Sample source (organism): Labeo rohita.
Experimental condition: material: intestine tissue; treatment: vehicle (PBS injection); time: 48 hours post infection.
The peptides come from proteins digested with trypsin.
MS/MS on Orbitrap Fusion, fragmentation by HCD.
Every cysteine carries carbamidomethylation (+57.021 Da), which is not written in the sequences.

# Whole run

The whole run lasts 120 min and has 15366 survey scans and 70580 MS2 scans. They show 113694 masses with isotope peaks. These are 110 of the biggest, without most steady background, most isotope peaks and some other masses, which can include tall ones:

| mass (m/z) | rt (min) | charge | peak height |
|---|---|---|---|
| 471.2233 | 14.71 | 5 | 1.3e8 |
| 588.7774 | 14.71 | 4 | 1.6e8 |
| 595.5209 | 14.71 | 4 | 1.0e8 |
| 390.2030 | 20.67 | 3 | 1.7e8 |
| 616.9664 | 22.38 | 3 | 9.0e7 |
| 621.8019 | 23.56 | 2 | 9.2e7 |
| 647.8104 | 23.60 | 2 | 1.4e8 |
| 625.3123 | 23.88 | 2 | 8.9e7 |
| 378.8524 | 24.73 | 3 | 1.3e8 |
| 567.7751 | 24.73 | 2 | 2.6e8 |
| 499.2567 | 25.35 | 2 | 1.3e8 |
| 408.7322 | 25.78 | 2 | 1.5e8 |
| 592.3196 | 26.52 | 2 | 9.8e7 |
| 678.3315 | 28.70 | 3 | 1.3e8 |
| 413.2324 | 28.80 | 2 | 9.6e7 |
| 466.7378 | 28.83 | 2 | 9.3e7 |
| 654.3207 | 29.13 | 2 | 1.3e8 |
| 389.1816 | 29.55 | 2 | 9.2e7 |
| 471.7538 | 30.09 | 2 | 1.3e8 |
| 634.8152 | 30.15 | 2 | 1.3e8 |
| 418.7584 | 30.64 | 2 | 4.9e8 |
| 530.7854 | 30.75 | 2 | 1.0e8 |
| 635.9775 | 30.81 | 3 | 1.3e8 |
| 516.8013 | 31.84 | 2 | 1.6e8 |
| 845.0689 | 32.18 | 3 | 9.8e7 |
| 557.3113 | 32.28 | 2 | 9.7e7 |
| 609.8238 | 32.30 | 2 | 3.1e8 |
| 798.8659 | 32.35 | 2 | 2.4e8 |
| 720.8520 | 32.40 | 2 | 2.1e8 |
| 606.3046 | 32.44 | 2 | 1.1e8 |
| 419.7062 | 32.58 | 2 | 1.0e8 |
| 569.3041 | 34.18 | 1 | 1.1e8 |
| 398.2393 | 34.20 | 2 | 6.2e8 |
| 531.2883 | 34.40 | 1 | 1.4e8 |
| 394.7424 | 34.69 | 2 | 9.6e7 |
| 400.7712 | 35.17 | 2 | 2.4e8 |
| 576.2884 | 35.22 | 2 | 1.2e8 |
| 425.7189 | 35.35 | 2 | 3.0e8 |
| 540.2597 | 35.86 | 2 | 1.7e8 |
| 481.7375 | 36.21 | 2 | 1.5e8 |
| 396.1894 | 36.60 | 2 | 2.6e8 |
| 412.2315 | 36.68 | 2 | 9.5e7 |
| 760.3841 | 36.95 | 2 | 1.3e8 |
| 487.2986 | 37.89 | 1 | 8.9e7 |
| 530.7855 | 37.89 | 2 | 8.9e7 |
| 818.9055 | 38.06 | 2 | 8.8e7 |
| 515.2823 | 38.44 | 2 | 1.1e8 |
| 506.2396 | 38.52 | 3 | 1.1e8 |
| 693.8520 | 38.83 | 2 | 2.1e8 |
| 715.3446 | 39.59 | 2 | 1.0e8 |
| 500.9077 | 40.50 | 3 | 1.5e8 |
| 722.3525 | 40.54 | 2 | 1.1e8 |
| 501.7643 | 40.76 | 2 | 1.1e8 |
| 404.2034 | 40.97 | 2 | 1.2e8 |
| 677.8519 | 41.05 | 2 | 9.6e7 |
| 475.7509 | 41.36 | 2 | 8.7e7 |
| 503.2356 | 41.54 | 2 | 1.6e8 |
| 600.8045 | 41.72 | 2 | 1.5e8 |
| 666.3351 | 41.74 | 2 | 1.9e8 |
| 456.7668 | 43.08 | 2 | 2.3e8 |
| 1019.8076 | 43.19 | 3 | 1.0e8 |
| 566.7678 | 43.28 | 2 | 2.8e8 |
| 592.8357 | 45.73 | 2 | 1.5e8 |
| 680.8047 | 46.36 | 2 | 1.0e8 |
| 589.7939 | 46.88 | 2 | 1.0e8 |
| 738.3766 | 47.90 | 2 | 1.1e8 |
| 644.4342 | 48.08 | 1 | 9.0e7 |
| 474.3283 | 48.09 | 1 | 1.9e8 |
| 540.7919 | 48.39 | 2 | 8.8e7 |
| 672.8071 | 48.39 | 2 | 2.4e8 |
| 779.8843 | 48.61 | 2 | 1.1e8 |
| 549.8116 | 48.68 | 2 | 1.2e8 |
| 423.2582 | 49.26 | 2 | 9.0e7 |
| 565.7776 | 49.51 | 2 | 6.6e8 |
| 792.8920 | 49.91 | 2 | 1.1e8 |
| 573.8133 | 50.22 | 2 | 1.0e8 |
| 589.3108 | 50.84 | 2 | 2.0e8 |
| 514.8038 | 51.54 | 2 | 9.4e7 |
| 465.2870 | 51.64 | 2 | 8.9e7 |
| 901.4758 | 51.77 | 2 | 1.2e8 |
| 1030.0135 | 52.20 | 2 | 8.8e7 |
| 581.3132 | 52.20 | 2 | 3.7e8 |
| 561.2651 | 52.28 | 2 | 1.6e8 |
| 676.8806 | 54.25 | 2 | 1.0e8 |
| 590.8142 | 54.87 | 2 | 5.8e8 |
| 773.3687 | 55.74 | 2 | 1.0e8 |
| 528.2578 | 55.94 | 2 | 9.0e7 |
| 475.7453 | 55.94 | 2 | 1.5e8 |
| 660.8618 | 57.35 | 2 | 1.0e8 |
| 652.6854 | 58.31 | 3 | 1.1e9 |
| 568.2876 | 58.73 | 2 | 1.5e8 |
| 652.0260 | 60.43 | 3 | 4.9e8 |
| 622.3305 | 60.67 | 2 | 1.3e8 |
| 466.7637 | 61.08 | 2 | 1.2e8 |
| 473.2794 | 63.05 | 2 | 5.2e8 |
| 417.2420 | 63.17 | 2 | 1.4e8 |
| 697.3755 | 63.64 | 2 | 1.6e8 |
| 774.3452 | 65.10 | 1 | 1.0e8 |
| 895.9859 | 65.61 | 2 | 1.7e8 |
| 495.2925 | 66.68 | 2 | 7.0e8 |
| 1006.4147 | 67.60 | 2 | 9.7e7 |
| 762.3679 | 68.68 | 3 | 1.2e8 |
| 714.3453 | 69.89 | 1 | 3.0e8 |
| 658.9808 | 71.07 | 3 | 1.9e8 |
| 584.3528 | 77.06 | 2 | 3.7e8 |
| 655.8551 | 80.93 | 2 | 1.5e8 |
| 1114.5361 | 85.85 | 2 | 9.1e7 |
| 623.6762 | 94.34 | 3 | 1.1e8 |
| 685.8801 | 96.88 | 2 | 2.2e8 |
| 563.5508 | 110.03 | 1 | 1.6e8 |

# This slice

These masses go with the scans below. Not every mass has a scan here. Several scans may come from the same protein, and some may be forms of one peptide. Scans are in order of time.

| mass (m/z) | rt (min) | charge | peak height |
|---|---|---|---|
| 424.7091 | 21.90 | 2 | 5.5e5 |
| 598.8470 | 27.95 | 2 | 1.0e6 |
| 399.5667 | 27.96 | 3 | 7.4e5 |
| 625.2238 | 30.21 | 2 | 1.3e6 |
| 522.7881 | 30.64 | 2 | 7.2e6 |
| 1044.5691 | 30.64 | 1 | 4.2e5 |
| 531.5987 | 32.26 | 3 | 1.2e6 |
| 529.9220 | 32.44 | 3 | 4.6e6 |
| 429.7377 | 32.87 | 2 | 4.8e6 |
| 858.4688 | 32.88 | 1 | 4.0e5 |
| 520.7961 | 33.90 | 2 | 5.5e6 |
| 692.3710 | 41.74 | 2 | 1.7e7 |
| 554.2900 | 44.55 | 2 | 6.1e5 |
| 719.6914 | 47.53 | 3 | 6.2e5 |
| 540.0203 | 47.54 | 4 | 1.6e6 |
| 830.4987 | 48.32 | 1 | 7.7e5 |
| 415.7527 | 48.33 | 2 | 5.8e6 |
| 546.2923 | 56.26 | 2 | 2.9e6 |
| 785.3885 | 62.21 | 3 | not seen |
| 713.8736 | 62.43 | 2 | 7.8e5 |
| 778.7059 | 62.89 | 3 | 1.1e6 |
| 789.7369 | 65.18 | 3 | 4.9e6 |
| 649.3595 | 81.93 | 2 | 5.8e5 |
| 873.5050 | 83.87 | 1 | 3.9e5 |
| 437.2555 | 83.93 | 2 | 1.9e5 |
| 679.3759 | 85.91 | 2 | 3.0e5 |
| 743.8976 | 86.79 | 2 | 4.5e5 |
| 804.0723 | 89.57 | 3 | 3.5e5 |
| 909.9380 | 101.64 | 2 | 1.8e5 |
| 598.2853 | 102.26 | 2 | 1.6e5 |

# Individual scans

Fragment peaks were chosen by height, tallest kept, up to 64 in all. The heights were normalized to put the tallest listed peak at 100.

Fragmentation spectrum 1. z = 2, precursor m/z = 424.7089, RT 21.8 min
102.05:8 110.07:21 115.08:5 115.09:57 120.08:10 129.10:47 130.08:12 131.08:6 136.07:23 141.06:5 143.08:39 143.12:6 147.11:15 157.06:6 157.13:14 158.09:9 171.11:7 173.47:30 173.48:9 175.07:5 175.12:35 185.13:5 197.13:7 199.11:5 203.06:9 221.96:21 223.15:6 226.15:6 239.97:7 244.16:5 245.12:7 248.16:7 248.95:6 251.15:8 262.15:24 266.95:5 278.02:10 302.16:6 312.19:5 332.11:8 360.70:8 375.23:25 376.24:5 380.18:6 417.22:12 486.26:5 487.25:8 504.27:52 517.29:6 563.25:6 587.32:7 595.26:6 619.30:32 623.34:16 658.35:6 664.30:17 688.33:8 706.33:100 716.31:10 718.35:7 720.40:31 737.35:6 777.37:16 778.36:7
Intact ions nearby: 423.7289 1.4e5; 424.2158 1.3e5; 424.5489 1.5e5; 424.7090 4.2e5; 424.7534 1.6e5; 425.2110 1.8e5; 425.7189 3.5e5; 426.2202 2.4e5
Best hit: AASDELSR [confident]
From: Vinculin (ROHU_031525, A0A498LMD3)
Matched peaks:
| m/z | ion |
|---|---|
| 102.05 | immonium E |
| 115.09 | a2 |
| 143.08 | b2 |
| 158.09 | y1-NH3 |
| 175.07 | internal-SD-CO |
| 175.12 | y1 |
| 203.06 | internal-SD |
| 245.12 | y2-NH3 |
| 262.15 | y2 |
| 375.23 | y3 |
| 380.18 | y7-H2O^2 |
| 486.26 | y4-H2O |
| 487.25 | y4-NH3 |
| 504.27 | y4 |
| 619.30 | y5 |
| 688.33 | y6-H2O |
| 706.33 | y6 |
| 777.37 | y7 |

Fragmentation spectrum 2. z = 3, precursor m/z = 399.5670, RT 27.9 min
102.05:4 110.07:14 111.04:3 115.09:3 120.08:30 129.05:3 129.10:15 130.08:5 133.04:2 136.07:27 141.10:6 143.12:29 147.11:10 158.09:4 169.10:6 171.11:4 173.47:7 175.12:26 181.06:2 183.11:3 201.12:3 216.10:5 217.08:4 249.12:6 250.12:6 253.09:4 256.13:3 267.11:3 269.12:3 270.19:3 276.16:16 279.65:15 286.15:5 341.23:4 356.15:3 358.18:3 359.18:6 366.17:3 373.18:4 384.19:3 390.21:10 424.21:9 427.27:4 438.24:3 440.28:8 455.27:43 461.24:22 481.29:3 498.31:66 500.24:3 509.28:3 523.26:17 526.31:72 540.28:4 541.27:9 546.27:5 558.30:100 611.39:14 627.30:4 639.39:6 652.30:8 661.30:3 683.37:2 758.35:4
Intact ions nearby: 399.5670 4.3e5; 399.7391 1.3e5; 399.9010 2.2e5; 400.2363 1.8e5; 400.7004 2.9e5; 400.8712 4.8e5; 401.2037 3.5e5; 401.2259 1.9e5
Best hit: RLANALPASQR [confident]
From: Vinculin (ROHU_031525, A0A498LMD3)
Matched peaks:
| m/z | ion |
|---|---|
| 141.10 | internal-PA-CO |
| 158.09 | y1-NH3 |
| 169.10 | internal-PA |
| 175.12 | y1 |
| 216.10 | internal-SQ |
| 256.13 | internal-PAS |
| 270.19 | b2 |
| 279.65 | y5^2 |
| 286.15 | y2-NH3 |
| 341.23 | b3 |
| 373.18 | y3-NH3 |
| 384.19 | internal-PASQ |
| 390.21 | y3 |
| 427.27 | a4 |
| 438.24 | b4-NH3 |
| 455.27 | b4 |
| 461.24 | y4 |
| 498.31 | a5 |
| 509.28 | b5-NH3 |
| 526.31 | b5 |
| 540.28 | y5-H2O |
| 541.27 | y5-NH3 |
| 558.30 | y5 |
| 611.39 | a6 |
| 639.39 | b6 |

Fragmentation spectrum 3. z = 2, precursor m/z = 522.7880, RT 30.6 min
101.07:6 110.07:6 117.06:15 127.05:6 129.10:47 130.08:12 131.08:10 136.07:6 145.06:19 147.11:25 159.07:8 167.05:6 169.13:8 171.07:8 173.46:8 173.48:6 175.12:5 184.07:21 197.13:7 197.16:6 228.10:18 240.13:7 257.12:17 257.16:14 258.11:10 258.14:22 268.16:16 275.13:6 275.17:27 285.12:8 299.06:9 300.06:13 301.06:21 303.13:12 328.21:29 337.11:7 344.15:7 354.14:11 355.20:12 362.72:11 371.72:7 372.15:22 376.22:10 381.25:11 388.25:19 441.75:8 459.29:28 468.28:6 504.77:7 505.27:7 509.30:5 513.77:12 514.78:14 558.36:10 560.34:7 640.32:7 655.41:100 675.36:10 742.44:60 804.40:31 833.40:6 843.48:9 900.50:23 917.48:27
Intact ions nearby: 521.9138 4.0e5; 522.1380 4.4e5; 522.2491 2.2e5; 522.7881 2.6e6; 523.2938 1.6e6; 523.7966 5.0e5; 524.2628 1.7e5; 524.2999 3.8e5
Best hit: GSGTSPVAIQK [confident]
From: Vinculin (ROHU_031525, A0A498LMD3)
Matched peaks:
| m/z | ion |
|---|---|
| 101.07 | immonium Q |
| 117.06 | a2 |
| 127.05 | b2-H2O |
| 129.10 | y1-H2O |
| 130.08 | y1-NH3 |
| 131.08 | internal-GT-CO |
| 145.06 | b2 |
| 147.11 | y1 |
| 159.07 | internal-GT |
| 169.13 | internal-PV-CO |
| 184.07 | b3-H2O |
| 197.13 | internal-PV |
| 257.16 | y2-H2O |
| 258.14 | y2-NH3 |
| 268.16 | internal-PVA |
| 275.13 | a4 |
| 275.17 | y2 |
| 285.12 | b4-H2O |
| 303.13 | b4 |
| 328.21 | y6^2 |
| 355.20 | internal-SPVA |
| 362.72 | y7-H2O^2 |
| 371.72 | y7^2 |
| 372.15 | b5-H2O |
| 381.25 | internal-PVAI |
| 388.25 | y3 |
| 441.75 | y9-H2O^2 |
| 459.29 | y4 |
| 509.30 | internal-PVAIQ |
| 513.77 | p-H2O^2 |
| 558.36 | y5 |
| 655.41 | y6 |
| 742.44 | y7 |
| 843.48 | y8 |
| 900.50 | y9 |
Probable second peptide in the scan: KLEDAIAGTK (2+), giving y4 376.22, y7 675.36, y8 804.40, y9 917.48

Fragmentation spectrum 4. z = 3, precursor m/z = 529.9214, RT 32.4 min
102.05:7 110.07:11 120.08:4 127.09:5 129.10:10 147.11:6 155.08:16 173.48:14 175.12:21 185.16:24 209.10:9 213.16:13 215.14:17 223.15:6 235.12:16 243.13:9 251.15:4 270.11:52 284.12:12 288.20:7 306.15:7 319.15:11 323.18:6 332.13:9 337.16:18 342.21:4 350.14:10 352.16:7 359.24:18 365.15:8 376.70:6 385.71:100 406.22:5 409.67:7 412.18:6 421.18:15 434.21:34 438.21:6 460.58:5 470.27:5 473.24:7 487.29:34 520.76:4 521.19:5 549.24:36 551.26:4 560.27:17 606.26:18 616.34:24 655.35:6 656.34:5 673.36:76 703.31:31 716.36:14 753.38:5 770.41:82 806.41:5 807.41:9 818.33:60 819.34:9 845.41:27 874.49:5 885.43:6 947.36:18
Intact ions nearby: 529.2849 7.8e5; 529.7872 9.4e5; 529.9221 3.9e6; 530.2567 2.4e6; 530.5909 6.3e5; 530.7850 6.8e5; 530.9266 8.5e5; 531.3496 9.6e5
Best hit: DPHAQPGDPGEQAIR [confident]
From: Vinculin (ROHU_031525, A0A498LMD3)
Matched peaks:
| m/z | ion |
|---|---|
| 102.05 | immonium E |
| 110.07 | immonium H |
| 127.09 | internal-PG-CO |
| 155.08 | internal-PG |
| 175.12 | y1 |
| 209.10 | internal-HA |
| 235.12 | internal-PH |
| 270.11 | internal-PGD |
| 284.12 | internal-PGE |
| 288.20 | y2 |
| 306.15 | internal-PHA |
| 332.13 | b3-H2O |
| 337.16 | internal-HAQ |
| 350.14 | b3 |
| 352.16 | b7^2 |
| 359.24 | y3 |
| 376.70 | y7-H2O^2 |
| 385.71 | y7^2 |
| 409.67 | b8^2 |
| 412.18 | internal-PGEQ |
| 421.18 | b4 |
| 434.21 | y8-H2O^2 |
| 470.27 | y4-NH3 |
| 487.29 | y4 |
| 549.24 | b5 |
| 606.26 | b12-H2O^2 |
| 616.34 | y5 |
| 655.35 | y6-H2O |
| 656.34 | y6-NH3 |
| 673.36 | y6 |
| 703.31 | b7 |
| 753.38 | y7-NH3 |
| 770.41 | y7 |
| 885.43 | y8 |

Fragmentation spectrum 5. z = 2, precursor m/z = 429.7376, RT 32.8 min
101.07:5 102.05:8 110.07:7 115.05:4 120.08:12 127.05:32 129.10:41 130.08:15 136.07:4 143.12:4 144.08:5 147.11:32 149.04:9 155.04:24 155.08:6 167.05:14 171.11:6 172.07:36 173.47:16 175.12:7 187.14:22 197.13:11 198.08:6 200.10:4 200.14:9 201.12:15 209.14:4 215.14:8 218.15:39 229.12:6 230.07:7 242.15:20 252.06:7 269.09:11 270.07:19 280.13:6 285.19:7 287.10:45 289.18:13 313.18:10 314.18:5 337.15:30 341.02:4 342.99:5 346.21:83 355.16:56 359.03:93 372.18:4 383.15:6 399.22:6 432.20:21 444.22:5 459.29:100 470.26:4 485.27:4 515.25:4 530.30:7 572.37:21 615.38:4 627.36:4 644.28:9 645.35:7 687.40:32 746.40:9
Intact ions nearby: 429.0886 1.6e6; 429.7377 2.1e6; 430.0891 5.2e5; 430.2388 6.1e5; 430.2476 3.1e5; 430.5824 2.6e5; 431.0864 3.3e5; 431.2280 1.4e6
Best hit: GNDIIGAAK [confident]
From: Vinculin (ROHU_031525, A0A498LMD3)
Matched peaks:
| m/z | ion |
|---|---|
| 129.10 | y1-H2O |
| 130.08 | y1-NH3 |
| 143.12 | internal-IG-CO |
| 144.08 | a2 |
| 147.11 | y1 |
| 155.04 | b2-NH3 |
| 171.11 | internal-IG |
| 172.07 | b2 |
| 200.10 | internal-GAA |
| 200.14 | y2-H2O |
| 201.12 | y2-NH3 |
| 218.15 | y2 |
| 229.12 | internal-DI |
| 230.07 | internal-ND |
| 242.15 | internal-IGA |
| 269.09 | b3-H2O |
| 270.07 | b3-NH3 |
| 287.10 | b3 |
| 289.18 | y3 |
| 313.18 | internal-IGAA |
| 346.21 | y4 |
| 383.15 | b4-NH3 |
| 399.22 | internal-DIIG |
| 459.29 | y5 |
| 572.37 | y6 |
| 687.40 | y7 |

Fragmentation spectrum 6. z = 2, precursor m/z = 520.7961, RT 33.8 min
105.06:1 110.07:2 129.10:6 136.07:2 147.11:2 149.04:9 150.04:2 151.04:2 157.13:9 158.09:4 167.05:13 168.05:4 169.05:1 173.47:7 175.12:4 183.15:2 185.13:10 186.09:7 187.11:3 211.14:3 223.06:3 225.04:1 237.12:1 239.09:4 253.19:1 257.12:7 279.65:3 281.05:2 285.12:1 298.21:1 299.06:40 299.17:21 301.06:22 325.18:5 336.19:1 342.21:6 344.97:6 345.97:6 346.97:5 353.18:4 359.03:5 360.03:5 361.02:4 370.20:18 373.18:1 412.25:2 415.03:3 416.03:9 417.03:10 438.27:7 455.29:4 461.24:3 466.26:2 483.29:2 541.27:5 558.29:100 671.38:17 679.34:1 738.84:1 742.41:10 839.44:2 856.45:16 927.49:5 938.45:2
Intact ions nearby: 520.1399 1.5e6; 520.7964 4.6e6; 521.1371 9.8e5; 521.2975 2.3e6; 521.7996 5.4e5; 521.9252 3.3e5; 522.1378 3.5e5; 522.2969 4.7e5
Relative to scan 2, this peptide measures about 156.10 Da lighter. Recurring here: that scan's y1, y4, y5 and y5^2. Moved by the same mass: that scan's b3 to 185.13 (b2 here), b4 to 299.17 (b3 here), b5 to 370.20 (b4 here), b6 to 483.29 (b5 here).
Best hit: LANALPASQR [confident]
From: Vinculin (ROHU_031525, A0A498LMD3)
Matched peaks:
| m/z | ion |
|---|---|
| 157.13 | a2 |
| 158.09 | y1-NH3 |
| 175.12 | y1 |
| 183.15 | internal-LP-CO |
| 185.13 | b2 |
| 186.09 | internal-AN |
| 211.14 | internal-LP |
| 257.12 | internal-ANA |
| 279.65 | y5^2 |
| 299.17 | b3 |
| 336.19 | y6^2 |
| 342.21 | a4 |
| 353.18 | b4-NH3 |
| 370.20 | b4 |
| 373.18 | y3-NH3 |
| 455.29 | a5 |
| 461.24 | y4 |
| 466.26 | b5-NH3 |
| 483.29 | b5 |
| 541.27 | y5-NH3 |
| 558.29 | y5 |
| 671.38 | y6 |
| 742.41 | y7 |
| 856.45 | y8 |
| 927.49 | y9 |

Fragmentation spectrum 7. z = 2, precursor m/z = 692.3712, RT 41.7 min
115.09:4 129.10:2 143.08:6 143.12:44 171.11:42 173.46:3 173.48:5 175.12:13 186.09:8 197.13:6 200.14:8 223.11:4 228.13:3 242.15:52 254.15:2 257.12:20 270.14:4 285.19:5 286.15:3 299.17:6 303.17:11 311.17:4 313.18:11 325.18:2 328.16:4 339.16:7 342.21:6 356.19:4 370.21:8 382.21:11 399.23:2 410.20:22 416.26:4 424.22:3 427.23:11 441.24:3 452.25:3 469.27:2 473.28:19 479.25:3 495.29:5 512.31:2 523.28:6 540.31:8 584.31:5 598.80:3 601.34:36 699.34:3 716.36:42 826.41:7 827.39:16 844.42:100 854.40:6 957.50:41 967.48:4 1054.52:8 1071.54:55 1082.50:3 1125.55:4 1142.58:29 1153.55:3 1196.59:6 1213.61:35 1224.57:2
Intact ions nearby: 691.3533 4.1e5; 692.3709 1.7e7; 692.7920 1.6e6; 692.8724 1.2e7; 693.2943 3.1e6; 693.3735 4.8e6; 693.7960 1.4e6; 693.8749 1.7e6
Best hit: AVAANIQDQGLQR [confident]
From: Vinculin (ROHU_031525, A0A498LMD3)
Matched peaks:
| m/z | ion |
|---|---|
| 115.09 | internal-AA-CO |
| 143.08 | internal-AA |
| 143.12 | a2 |
| 171.11 | b2 |
| 175.12 | y1 |
| 186.09 | internal-AN |
| 200.14 | internal-NI-CO |
| 228.13 | internal-NI |
| 242.15 | b3 |
| 257.12 | internal-AAN |
| 285.19 | a4 |
| 286.15 | y2-NH3 |
| 299.17 | internal-ANI |
| 303.17 | y2 |
| 313.18 | b4 |
| 356.19 | internal-NIQ |
| 370.21 | internal-AANI |
| 399.23 | y3-NH3 |
| 410.20 | b5-NH3 |
| 416.26 | y3 |
| 427.23 | b5 |
| 473.28 | y4 |
| 479.25 | y8^2 |
| 512.31 | a6 |
| 523.28 | b6-NH3 |
| 540.31 | b6 |
| 584.31 | y5-NH3 |
| 598.80 | y11-NH3^2 |
| 601.34 | y5 |
| 699.34 | y6-NH3 |
| 716.36 | y6 |
| 826.41 | y7-H2O |
| 827.39 | y7-NH3 |
| 844.42 | y7 |
| 957.50 | y8 |
| 1054.52 | y9-NH3 |
| 1071.54 | y9 |
| 1125.55 | y10-NH3 |
| 1142.58 | y10 |
| 1196.59 | y11-NH3 |
| 1213.61 | y11 |

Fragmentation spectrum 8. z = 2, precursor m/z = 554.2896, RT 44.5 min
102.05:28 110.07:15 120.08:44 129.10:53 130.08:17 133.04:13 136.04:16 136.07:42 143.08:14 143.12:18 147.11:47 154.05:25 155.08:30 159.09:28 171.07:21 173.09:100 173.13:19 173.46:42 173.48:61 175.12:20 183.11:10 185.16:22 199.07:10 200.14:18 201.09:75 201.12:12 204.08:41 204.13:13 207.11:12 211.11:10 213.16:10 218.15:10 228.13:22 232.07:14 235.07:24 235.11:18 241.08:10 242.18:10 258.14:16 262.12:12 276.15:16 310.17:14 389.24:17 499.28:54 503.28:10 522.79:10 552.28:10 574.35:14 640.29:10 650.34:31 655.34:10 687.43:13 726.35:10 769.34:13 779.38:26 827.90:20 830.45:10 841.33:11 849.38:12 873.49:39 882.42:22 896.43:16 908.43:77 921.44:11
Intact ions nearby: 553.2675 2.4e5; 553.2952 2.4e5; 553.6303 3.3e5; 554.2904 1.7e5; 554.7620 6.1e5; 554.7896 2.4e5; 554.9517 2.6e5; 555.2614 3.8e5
Best hit: SM[Oxidation]GEIAALTAK [probable]
From: Vinculin (ROHU_031525, A0A498LMD3)
Matched peaks:
| m/z | ion |
|---|---|
| 102.05 | immonium E |
| 129.10 | y1-H2O |
| 130.08 | y1-NH3 |
| 147.11 | y1 |
| 171.07 | b2-CH4SO |
| 200.14 | y2-H2O |
| 201.12 | y2-NH3 |
| 218.15 | y2 |
| 235.07 | b2 |
| 574.35 | y6 |
| 687.43 | y7 |
| 873.49 | y9 |
Probable second peptide in the scan: AEEEFNIEK (2+), giving b2 201.09, y2 276.15, y3 389.24, y4 503.28, y5 650.34, y6 779.38, y7 908.43

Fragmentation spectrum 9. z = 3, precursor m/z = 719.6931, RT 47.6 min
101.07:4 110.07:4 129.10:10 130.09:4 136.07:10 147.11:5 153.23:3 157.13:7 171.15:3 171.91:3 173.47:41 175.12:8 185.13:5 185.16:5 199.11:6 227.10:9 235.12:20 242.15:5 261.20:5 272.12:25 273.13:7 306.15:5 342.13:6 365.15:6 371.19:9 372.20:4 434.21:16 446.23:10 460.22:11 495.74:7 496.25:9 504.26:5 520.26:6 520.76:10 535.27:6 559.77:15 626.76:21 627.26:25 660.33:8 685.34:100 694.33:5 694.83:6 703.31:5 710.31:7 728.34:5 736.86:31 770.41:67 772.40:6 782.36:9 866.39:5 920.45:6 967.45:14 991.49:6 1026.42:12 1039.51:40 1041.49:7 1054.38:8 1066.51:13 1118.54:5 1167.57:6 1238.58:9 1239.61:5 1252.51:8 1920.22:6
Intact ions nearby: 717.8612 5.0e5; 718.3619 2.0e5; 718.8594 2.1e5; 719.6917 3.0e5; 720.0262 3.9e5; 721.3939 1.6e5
Against scan 4, the neutral mass is about 569.32 Da heavier. Shared peaks include scan 4's y1 and y7. Shifted by that mass: scan 4's b5 to 1118.54 (b9 here).
Best hit: NWLRDPHAQPGDPGEQAIR [probable]
From: Vinculin (ROHU_031525, A0A498LMD3)
Matched peaks:
| m/z | ion |
|---|---|
| 101.07 | immonium Q |
| 110.07 | immonium H |
| 157.13 | internal-AI-CO |
| 175.12 | y1 |
| 185.13 | internal-AI |
| 235.12 | internal-PH |
| 273.13 | a2 |
| 306.15 | internal-PHA |
| 434.21 | y8-H2O^2 |
| 460.22 | b7^2 |
| 495.74 | b8^2 |
| 520.26 | y10^2 |
| 559.77 | b9^2 |
| 685.34 | b5 |
| 728.34 | y14-NH3^2 |
| 736.86 | y14^2 |
| 770.41 | y7 |
| 920.45 | y17-NH3^2 |
| 1039.51 | y10 |
| 1118.54 | b9 |
| 1167.57 | y11 |

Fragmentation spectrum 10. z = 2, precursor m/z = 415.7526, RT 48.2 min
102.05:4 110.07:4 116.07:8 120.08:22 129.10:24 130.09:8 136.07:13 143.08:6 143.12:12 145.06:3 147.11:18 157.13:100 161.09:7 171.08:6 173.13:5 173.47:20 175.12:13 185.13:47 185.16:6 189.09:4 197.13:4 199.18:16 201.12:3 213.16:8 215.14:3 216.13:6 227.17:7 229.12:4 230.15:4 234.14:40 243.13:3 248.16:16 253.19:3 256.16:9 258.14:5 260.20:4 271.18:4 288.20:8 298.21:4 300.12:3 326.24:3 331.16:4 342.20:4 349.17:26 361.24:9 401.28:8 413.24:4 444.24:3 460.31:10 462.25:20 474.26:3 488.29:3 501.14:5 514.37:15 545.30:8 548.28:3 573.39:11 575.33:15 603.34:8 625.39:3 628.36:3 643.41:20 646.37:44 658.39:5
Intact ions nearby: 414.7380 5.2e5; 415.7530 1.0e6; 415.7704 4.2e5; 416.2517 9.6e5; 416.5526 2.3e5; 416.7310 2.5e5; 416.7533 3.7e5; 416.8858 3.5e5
Best hit: ALALIDSK [confident]
From: Vinculin (ROHU_031525, A0A498LMD3)
Matched peaks:
| m/z | ion |
|---|---|
| 129.10 | y1-H2O |
| 130.09 | y1-NH3 |
| 147.11 | y1 |
| 157.13 | a2 |
| 185.13 | b2 |
| 199.18 | internal-LI-CO |
| 201.12 | internal-ID-CO |
| 216.13 | y2-H2O |
| 227.17 | internal-LI |
| 229.12 | internal-ID |
| 234.14 | y2 |
| 256.16 | b3 |
| 298.21 | internal-LAL |
| 331.16 | y3-H2O |
| 342.20 | internal-LID |
| 349.17 | y3 |
| 413.24 | internal-ALID |
| 444.24 | y4-H2O |
| 462.25 | y4 |
| 575.33 | y5 |
| 628.36 | y6-H2O |
| 646.37 | y6 |

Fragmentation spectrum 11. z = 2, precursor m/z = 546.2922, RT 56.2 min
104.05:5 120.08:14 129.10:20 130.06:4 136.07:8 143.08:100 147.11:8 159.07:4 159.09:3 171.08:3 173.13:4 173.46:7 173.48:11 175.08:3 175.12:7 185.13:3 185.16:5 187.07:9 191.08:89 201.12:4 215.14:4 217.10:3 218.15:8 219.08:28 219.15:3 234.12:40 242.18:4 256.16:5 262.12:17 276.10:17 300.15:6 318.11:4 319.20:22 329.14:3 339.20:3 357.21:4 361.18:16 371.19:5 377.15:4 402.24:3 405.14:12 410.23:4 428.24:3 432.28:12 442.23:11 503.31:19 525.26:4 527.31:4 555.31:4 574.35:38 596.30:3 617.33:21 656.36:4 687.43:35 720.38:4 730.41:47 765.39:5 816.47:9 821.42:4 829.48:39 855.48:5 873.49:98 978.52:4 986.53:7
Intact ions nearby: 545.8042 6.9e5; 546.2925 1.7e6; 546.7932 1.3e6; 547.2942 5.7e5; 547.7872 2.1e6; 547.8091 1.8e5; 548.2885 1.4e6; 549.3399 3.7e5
Against scan 8, the neutral mass is about 15.99 Da lighter. Recurring here: scan 8's y1, y2, y6, y7 and y9. Moved by the same mass: scan 8's b2 to 219.08.
Best hit: SMGEIAALTAK [confident]
From: Vinculin (ROHU_031525, A0A498LMD3)
Matched peaks:
| m/z | ion |
|---|---|
| 104.05 | immonium M |
| 129.10 | y1-H2O |
| 143.08 | internal-AA |
| 147.11 | y1 |
| 159.07 | internal-GE-CO |
| 185.13 | internal-IA |
| 187.07 | internal-GE |
| 191.08 | a2 |
| 201.12 | y2-NH3 |
| 215.14 | internal-LT |
| 218.15 | y2 |
| 219.08 | b2 |
| 256.16 | internal-IAA |
| 276.10 | b3 |
| 300.15 | internal-GEI |
| 318.11 | internal-MGE |
| 319.20 | y3 |
| 357.21 | internal-AALT |
| 371.19 | internal-GEIA |
| 377.15 | a4 |
| 405.14 | b4 |
| 428.24 | y9-H2O^2 |
| 432.28 | y4 |
| 503.31 | y5 |
| 574.35 | y6 |
| 687.43 | y7 |
| 816.47 | y8 |
| 855.48 | y9-H2O |
| 873.49 | y9 |
| 986.53 | y10-H2O |

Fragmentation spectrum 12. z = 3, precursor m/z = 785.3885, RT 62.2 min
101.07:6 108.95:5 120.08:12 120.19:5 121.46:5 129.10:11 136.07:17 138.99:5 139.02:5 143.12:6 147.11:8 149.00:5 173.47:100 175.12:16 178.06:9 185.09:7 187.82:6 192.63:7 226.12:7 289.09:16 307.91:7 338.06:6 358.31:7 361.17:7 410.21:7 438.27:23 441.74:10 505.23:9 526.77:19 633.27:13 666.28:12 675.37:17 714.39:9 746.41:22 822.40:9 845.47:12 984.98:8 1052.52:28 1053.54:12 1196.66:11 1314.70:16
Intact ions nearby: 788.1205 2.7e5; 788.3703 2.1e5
Best hit: CQVAMANHQPQMLVAGATSIAR [probable]
From: Vinculin (ROHU_031525, A0A498LMD3)
Matched peaks:
| m/z | ion |
|---|---|
| 101.07 | immonium Q |
| 175.12 | y1 |
| 289.09 | b2 |
| 633.27 | b11^2 |
| 675.37 | y7 |
| 746.41 | y8 |
| 845.47 | y9 |
| 1314.70 | y13 |

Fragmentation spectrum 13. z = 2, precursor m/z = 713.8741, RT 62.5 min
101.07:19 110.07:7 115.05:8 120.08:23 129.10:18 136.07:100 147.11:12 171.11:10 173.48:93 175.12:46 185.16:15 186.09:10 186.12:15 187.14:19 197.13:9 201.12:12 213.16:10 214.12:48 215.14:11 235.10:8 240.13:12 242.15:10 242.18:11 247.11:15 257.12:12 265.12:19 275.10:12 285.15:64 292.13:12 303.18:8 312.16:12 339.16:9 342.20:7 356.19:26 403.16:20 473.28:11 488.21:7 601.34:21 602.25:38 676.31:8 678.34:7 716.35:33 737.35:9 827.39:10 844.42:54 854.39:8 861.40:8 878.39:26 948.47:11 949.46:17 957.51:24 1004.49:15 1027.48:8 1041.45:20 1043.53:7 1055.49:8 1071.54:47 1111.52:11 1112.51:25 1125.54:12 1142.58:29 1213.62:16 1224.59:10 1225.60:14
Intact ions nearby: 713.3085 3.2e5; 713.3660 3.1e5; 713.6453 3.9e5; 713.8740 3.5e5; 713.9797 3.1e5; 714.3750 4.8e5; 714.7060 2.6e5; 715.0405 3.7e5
Relative to scan 7, the neutral mass is about 43.01 Da heavier. The peaks in common include that scan's y4, y5, y6, y7, y8, y9, y10 and y11. Shifted by that mass: scan 7's b2 to 214.12, b3 to 285.15, b4 to 356.19.
Best hit: [Carbamyl]-AVAANIQDQGLQR [probable]
From: Vinculin (ROHU_031525, A0A498LMD3)
Matched peaks:
| m/z | ion |
|---|---|
| 101.07 | immonium Q |
| 115.05 | b1 |
| 175.12 | y1 |
| 186.12 | a2 |
| 214.12 | b2 |
| 242.15 | internal-VAA |
| 257.12 | internal-AAN |
| 285.15 | b3 |
| 303.18 | y2 |
| 356.19 | b4 |
| 473.28 | y4 |
| 601.34 | y5 |
| 716.35 | y6 |
| 827.39 | y7-NH3 |
| 844.42 | y7 |
| 957.51 | y8 |
| 1071.54 | y9 |
| 1142.58 | y10 |
| 1213.62 | y11 |

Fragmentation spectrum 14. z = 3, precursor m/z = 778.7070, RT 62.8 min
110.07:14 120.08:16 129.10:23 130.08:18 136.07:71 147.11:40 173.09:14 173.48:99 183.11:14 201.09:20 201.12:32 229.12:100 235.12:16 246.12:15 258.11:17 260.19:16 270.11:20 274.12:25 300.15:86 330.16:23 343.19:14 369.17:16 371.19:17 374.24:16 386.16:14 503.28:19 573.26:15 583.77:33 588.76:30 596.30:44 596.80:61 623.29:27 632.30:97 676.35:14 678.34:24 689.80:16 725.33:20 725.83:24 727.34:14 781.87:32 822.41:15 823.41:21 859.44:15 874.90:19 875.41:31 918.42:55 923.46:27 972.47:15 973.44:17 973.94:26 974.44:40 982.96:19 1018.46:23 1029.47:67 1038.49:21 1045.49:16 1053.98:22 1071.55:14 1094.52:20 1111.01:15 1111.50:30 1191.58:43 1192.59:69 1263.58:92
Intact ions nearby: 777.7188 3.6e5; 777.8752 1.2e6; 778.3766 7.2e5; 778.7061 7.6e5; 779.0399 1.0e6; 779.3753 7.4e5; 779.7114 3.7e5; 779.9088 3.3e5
Best hit: IDAAQSWLADPHGGPEGEENIK [confident]
From: Vinculin (ROHU_031525, A0A498LMD3)
Matched peaks:
| m/z | ion |
|---|---|
| 110.07 | immonium H |
| 129.10 | y1-H2O |
| 130.08 | y1-NH3 |
| 147.11 | y1 |
| 201.12 | a2 |
| 229.12 | b2 |
| 235.12 | internal-PH |
| 246.12 | internal-SW-CO |
| 258.11 | internal-DAA |
| 260.19 | y2 |
| 274.12 | internal-SW |
| 300.15 | b3 |
| 343.19 | a4 |
| 371.19 | b4 |
| 374.24 | y3 |
| 386.16 | internal-DAAQ |
| 503.28 | y4 |
| 583.77 | y11^2 |
| 623.29 | y12-H2O^2 |
| 632.30 | y12^2 |
| 689.80 | y13^2 |
| 725.33 | y14^2 |
| 725.83 | y14^2 isotope |
| 781.87 | y15^2 |
| 874.90 | y16^2 |
| 875.41 | y16^2 isotope |
| 918.42 | y17^2 |
| 973.44 | y18-H2O^2 |
| 973.94 | y18-NH3^2 |
| 974.44 | y18-NH3^2 isotope |
| 1029.47 | y10 |
| 1111.01 | y21^2 |
| 1263.58 | y12 |

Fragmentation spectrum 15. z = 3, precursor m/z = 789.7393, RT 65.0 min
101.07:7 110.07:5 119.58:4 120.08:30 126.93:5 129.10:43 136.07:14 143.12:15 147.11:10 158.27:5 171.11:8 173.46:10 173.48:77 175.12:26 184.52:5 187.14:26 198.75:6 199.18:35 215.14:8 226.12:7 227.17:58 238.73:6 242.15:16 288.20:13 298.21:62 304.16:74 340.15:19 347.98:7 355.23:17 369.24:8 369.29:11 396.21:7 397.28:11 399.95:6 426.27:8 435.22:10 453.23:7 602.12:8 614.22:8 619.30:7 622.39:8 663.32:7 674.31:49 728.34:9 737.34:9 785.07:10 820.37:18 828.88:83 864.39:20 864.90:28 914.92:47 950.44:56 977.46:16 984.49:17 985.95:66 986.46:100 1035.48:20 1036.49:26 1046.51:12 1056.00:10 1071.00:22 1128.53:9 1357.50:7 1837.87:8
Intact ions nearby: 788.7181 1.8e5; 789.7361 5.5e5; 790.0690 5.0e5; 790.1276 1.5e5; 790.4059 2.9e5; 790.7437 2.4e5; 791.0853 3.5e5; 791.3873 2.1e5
Best hit: LLAVAATAPPDAPNRDEVFDER [probable]
From: Vinculin (ROHU_031525, A0A498LMD3)
Matched peaks:
| m/z | ion |
|---|---|
| 120.08 | immonium F |
| 143.12 | internal-AV-CO |
| 171.11 | internal-AV |
| 175.12 | y1 |
| 199.18 | a2 |
| 227.17 | b2 |
| 242.15 | internal-AVA |
| 298.21 | b3 |
| 304.16 | y2 |
| 355.23 | internal-LAVA |
| 397.28 | b4 |
| 622.39 | b7-H2O |
| 674.31 | y11^2 |
| 820.37 | y14-NH3^2 |
| 828.88 | y14^2 |
| 864.39 | y15^2 |
| 864.90 | y15^2 isotope |
| 914.92 | y16^2 |
| 950.44 | y17^2 |
| 985.95 | y18^2 |
| 986.46 | y18^2 isotope |
| 1035.48 | y19^2 |
| 1071.00 | y20^2 |

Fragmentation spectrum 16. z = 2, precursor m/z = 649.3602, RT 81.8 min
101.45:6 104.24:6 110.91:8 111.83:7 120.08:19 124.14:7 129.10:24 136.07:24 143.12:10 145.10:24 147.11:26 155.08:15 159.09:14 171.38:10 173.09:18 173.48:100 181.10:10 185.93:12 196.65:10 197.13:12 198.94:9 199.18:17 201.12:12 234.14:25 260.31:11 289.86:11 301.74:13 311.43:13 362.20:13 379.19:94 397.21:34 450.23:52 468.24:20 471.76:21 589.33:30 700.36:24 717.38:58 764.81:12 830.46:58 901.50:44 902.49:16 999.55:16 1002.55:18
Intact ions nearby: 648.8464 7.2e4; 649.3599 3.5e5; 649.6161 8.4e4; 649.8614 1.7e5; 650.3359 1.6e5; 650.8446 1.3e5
Best hit: [Gln->pyro-Glu]-QIATALQNLQSK [confident]
From: Vinculin (ROHU_031525, A0A498LMD3)
Matched peaks:
| m/z | ion |
|---|---|
| 129.10 | y1-H2O |
| 145.10 | internal-AT-CO |
| 147.11 | y1 |
| 155.08 | internal-AT-H2O |
| 173.09 | internal-AT |
| 197.13 | a2 |
| 234.14 | y2 |
| 362.20 | y3 |
| 379.19 | b4-H2O |
| 397.21 | b4 |
| 450.23 | b5-H2O |
| 468.24 | b5 |
| 589.33 | y5 |
| 700.36 | y6-NH3 |
| 717.38 | y6 |
| 830.46 | y7 |
| 901.50 | y8 |
| 1002.55 | y9 |

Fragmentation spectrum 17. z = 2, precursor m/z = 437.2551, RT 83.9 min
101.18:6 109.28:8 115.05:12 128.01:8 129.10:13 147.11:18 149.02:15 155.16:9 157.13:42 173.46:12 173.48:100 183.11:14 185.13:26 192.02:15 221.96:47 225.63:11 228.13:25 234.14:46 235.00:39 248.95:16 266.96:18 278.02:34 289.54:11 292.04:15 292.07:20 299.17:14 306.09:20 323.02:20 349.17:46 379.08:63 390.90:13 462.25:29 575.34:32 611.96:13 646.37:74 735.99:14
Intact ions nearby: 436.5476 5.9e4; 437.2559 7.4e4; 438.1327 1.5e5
Compared with scan 10, this peptide measures about 43.01 Da heavier. Recurring here: that scan's y1, y2, y3, y4, y5 and y6. Moved by the same mass: scan 10's b2 to 228.13, b3 to 299.17.
Best hit: [Carbamyl]-ALALIDSK [probable]
From: Vinculin (ROHU_031525, A0A498LMD3)
Matched peaks:
| m/z | ion |
|---|---|
| 115.05 | b1 |
| 129.10 | y1-H2O |
| 147.11 | y1 |
| 228.13 | b2 |
| 234.14 | y2 |
| 299.17 | b3 |
| 349.17 | y3 |
| 462.25 | y4 |
| 575.34 | y5 |
| 646.37 | y6 |

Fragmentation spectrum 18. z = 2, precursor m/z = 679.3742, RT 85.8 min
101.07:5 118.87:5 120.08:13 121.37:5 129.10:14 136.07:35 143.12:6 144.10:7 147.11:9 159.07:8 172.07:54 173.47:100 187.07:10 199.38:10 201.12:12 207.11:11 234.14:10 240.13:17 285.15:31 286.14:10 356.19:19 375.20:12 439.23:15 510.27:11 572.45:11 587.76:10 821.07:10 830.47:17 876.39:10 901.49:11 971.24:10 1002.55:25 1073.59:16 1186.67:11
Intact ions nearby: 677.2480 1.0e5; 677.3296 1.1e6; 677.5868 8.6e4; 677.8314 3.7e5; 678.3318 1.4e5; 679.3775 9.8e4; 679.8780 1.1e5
Relative to scan 16, this peptide measures about 60.03 Da heavier. Shared peaks include that scan's y1, y2, y7 and y9.
Best hit: [Carbamyl]-QIATALQNLQSK [probable]
From: Vinculin (ROHU_031525, A0A498LMD3)
Matched peaks:
| m/z | ion |
|---|---|
| 101.07 | immonium Q |
| 129.10 | y1-H2O |
| 147.11 | y1 |
| 172.07 | b1 |
| 234.14 | y2 |
| 285.15 | b2 |
| 356.19 | b3 |
| 439.23 | b4-H2O |
| 510.27 | b5-H2O |
| 830.47 | y7 |
| 1002.55 | y9 |
| 1073.59 | y10 |
| 1186.67 | y11 |

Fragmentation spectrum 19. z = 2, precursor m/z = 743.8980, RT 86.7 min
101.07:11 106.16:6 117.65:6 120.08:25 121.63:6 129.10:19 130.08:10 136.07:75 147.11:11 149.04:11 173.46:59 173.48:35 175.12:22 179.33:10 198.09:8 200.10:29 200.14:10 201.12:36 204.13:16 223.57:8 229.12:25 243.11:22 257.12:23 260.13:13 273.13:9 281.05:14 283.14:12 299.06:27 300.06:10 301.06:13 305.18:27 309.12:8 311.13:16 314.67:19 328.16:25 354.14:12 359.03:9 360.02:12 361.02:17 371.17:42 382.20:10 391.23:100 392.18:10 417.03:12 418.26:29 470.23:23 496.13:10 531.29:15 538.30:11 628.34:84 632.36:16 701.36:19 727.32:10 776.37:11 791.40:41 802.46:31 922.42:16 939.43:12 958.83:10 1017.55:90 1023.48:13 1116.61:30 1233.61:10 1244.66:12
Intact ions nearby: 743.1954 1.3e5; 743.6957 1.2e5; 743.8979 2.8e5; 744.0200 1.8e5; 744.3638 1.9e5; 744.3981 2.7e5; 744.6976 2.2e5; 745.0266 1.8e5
Best hit: [Carbamyl]-AQQVSQGLDVLTGK [probable]
From: Vinculin (ROHU_031525, A0A498LMD3)
Matched peaks:
| m/z | ion |
|---|---|
| 101.07 | immonium Q |
| 129.10 | y1-H2O |
| 130.08 | y1-NH3 |
| 147.11 | y1 |
| 204.13 | y2 |
| 243.11 | b2 |
| 305.18 | y3 |
| 354.14 | b3-NH3 |
| 371.17 | b3 |
| 418.26 | y4 |
| 470.23 | b4 |
| 632.36 | y6 |
| 802.46 | y8 |
| 1017.55 | y10 |
| 1116.61 | y11 |
| 1244.66 | y12 |

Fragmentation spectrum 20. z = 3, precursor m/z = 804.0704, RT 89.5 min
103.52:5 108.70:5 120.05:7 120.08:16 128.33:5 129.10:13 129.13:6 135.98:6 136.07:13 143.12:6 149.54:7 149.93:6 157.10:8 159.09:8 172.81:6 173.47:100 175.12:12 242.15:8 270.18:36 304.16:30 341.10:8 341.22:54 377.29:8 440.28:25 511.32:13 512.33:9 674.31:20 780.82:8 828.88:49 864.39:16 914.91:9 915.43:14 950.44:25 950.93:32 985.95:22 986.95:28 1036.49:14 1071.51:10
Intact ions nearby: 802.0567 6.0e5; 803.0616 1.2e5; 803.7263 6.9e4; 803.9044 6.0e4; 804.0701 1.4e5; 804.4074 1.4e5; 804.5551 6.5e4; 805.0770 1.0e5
Relative to scan 15, this peptide measures about 42.99 Da heavier. Shared peaks include that scan's y1, y2, y11^2, y14^2, y15^2, y16^2, y17^2 and y18^2.
Best hit: [Carbamyl]-LLAVAATAPPDAPNRDEVFDER [probable]
From: Vinculin (ROHU_031525, A0A498LMD3)
Matched peaks:
| m/z | ion |
|---|---|
| 120.08 | immonium F |
| 129.10 | a1 |
| 157.10 | b1 |
| 175.12 | y1 |
| 242.15 | internal-AVA |
| 270.18 | b2 |
| 304.16 | y2 |
| 341.22 | b3 |
| 440.28 | b4 |
| 511.32 | b5 |
| 674.31 | y11^2 |
| 828.88 | y14^2 |
| 864.39 | y15^2 |
| 914.91 | y16^2 |
| 950.44 | y17^2 |
| 950.93 | y17^2 isotope |
| 985.95 | y18^2 |

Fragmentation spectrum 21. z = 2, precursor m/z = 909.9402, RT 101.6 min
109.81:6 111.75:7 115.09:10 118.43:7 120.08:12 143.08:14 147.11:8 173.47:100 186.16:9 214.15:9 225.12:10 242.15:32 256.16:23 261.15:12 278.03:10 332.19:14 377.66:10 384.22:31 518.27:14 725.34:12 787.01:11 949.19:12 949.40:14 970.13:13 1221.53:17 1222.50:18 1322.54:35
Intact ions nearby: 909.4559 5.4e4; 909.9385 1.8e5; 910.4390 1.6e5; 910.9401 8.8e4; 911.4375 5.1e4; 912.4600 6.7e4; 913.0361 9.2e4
Best hit: [Carbamyl]-VLQLTSWDEDAWANK [probable]
From: Vinculin (ROHU_031525, A0A498LMD3)
Matched peaks:
| m/z | ion |
|---|---|
| 115.09 | a1 |
| 143.08 | b1 |
| 147.11 | y1 |
| 256.16 | b2 |
| 261.15 | y2 |
| 332.19 | y3 |
| 384.22 | b3 |
| 518.27 | y4 |
| 1322.54 | y11 |

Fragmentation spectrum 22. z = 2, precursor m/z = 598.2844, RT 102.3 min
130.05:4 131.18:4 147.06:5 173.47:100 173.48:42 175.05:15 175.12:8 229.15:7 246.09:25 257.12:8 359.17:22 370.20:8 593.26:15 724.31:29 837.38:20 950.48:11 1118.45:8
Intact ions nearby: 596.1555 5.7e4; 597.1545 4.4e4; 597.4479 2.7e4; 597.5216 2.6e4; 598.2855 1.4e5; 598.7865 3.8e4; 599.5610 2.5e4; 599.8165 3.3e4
Best hit: [Carbamyl]-MALLMAEMSR [probable]
From: Vinculin (ROHU_031525, A0A498LMD3)
Matched peaks:
| m/z | ion |
|---|---|
| 147.06 | a1 |
| 175.05 | b1 |
| 175.12 | y1 |
| 246.09 | b2 |
| 359.17 | b3 |
| 593.26 | y5 |
| 724.31 | y6 |
| 837.38 | y7 |
| 950.48 | y8 |

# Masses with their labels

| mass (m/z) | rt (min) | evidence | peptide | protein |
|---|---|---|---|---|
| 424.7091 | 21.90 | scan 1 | AASDELSR | Vinculin (A0A498LMD3) |
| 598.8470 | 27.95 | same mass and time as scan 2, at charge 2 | RLANALPASQR | Vinculin (A0A498LMD3) |
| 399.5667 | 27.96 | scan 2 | RLANALPASQR | Vinculin (A0A498LMD3) |
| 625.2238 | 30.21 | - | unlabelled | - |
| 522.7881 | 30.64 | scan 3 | GSGTSPVAIQK | Vinculin (A0A498LMD3) |
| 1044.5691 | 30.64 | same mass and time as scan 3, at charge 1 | GSGTSPVAIQK | Vinculin (A0A498LMD3) |
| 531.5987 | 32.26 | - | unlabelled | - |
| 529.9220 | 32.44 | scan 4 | DPHAQPGDPGEQAIR | Vinculin (A0A498LMD3) |
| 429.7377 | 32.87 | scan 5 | GNDIIGAAK | Vinculin (A0A498LMD3) |
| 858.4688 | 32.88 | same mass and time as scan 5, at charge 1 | GNDIIGAAK | Vinculin (A0A498LMD3) |
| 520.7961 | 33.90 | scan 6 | LANALPASQR | Vinculin (A0A498LMD3) |
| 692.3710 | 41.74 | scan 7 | AVAANIQDQGLQR | Vinculin (A0A498LMD3) |
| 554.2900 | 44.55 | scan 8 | SM[Oxidation]GEIAALTAK | Vinculin (A0A498LMD3) |
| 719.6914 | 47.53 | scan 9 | NWLRDPHAQPGDPGEQAIR | Vinculin (A0A498LMD3) |
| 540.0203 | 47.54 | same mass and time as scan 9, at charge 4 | NWLRDPHAQPGDPGEQAIR | Vinculin (A0A498LMD3) |
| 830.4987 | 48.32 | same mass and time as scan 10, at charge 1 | ALALIDSK | Vinculin (A0A498LMD3) |
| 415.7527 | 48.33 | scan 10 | ALALIDSK | Vinculin (A0A498LMD3) |
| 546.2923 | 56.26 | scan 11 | SMGEIAALTAK | Vinculin (A0A498LMD3) |
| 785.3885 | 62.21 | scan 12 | CQVAMANHQPQMLVAGATSIAR | Vinculin (A0A498LMD3) |
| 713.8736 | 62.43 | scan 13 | [Carbamyl]-AVAANIQDQGLQR | Vinculin (A0A498LMD3) |
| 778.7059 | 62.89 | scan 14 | IDAAQSWLADPHGGPEGEENIK | Vinculin (A0A498LMD3) |
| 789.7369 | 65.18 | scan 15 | LLAVAATAPPDAPNRDEVFDER | Vinculin (A0A498LMD3) |
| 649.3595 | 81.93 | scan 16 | [Gln->pyro-Glu]-QIATALQNLQSK | Vinculin (A0A498LMD3) |
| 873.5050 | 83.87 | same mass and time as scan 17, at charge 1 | [Carbamyl]-ALALIDSK | Vinculin (A0A498LMD3) |
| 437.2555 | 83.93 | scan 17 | [Carbamyl]-ALALIDSK | Vinculin (A0A498LMD3) |
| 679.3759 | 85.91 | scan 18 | [Carbamyl]-QIATALQNLQSK | Vinculin (A0A498LMD3) |
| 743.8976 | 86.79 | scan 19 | [Carbamyl]-AQQVSQGLDVLTGK | Vinculin (A0A498LMD3) |
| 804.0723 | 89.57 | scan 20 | [Carbamyl]-LLAVAATAPPDAPNRDEVFDER | Vinculin (A0A498LMD3) |
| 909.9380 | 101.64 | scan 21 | [Carbamyl]-VLQLTSWDEDAWANK | Vinculin (A0A498LMD3) |
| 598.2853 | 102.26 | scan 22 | [Carbamyl]-MALLMAEMSR | Vinculin (A0A498LMD3) |

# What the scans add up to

- Scans 1, 2, 3, 4, 5, 6, 7, 8, 9, 10, 11, 12, 13, 14, 15, 16, 17, 18, 19, 20, 21 and 22: 17 peptides of Vinculin (ROHU_031525, A0A498LMD3). These scans cover residues 247-261, 269-276, 282-300, 342-366, 388-409, 434-444, 465-476, 528-538, 608-629, 737-758, 785-792, 803-815, 916-924 and 926-935 of its 1066 residues.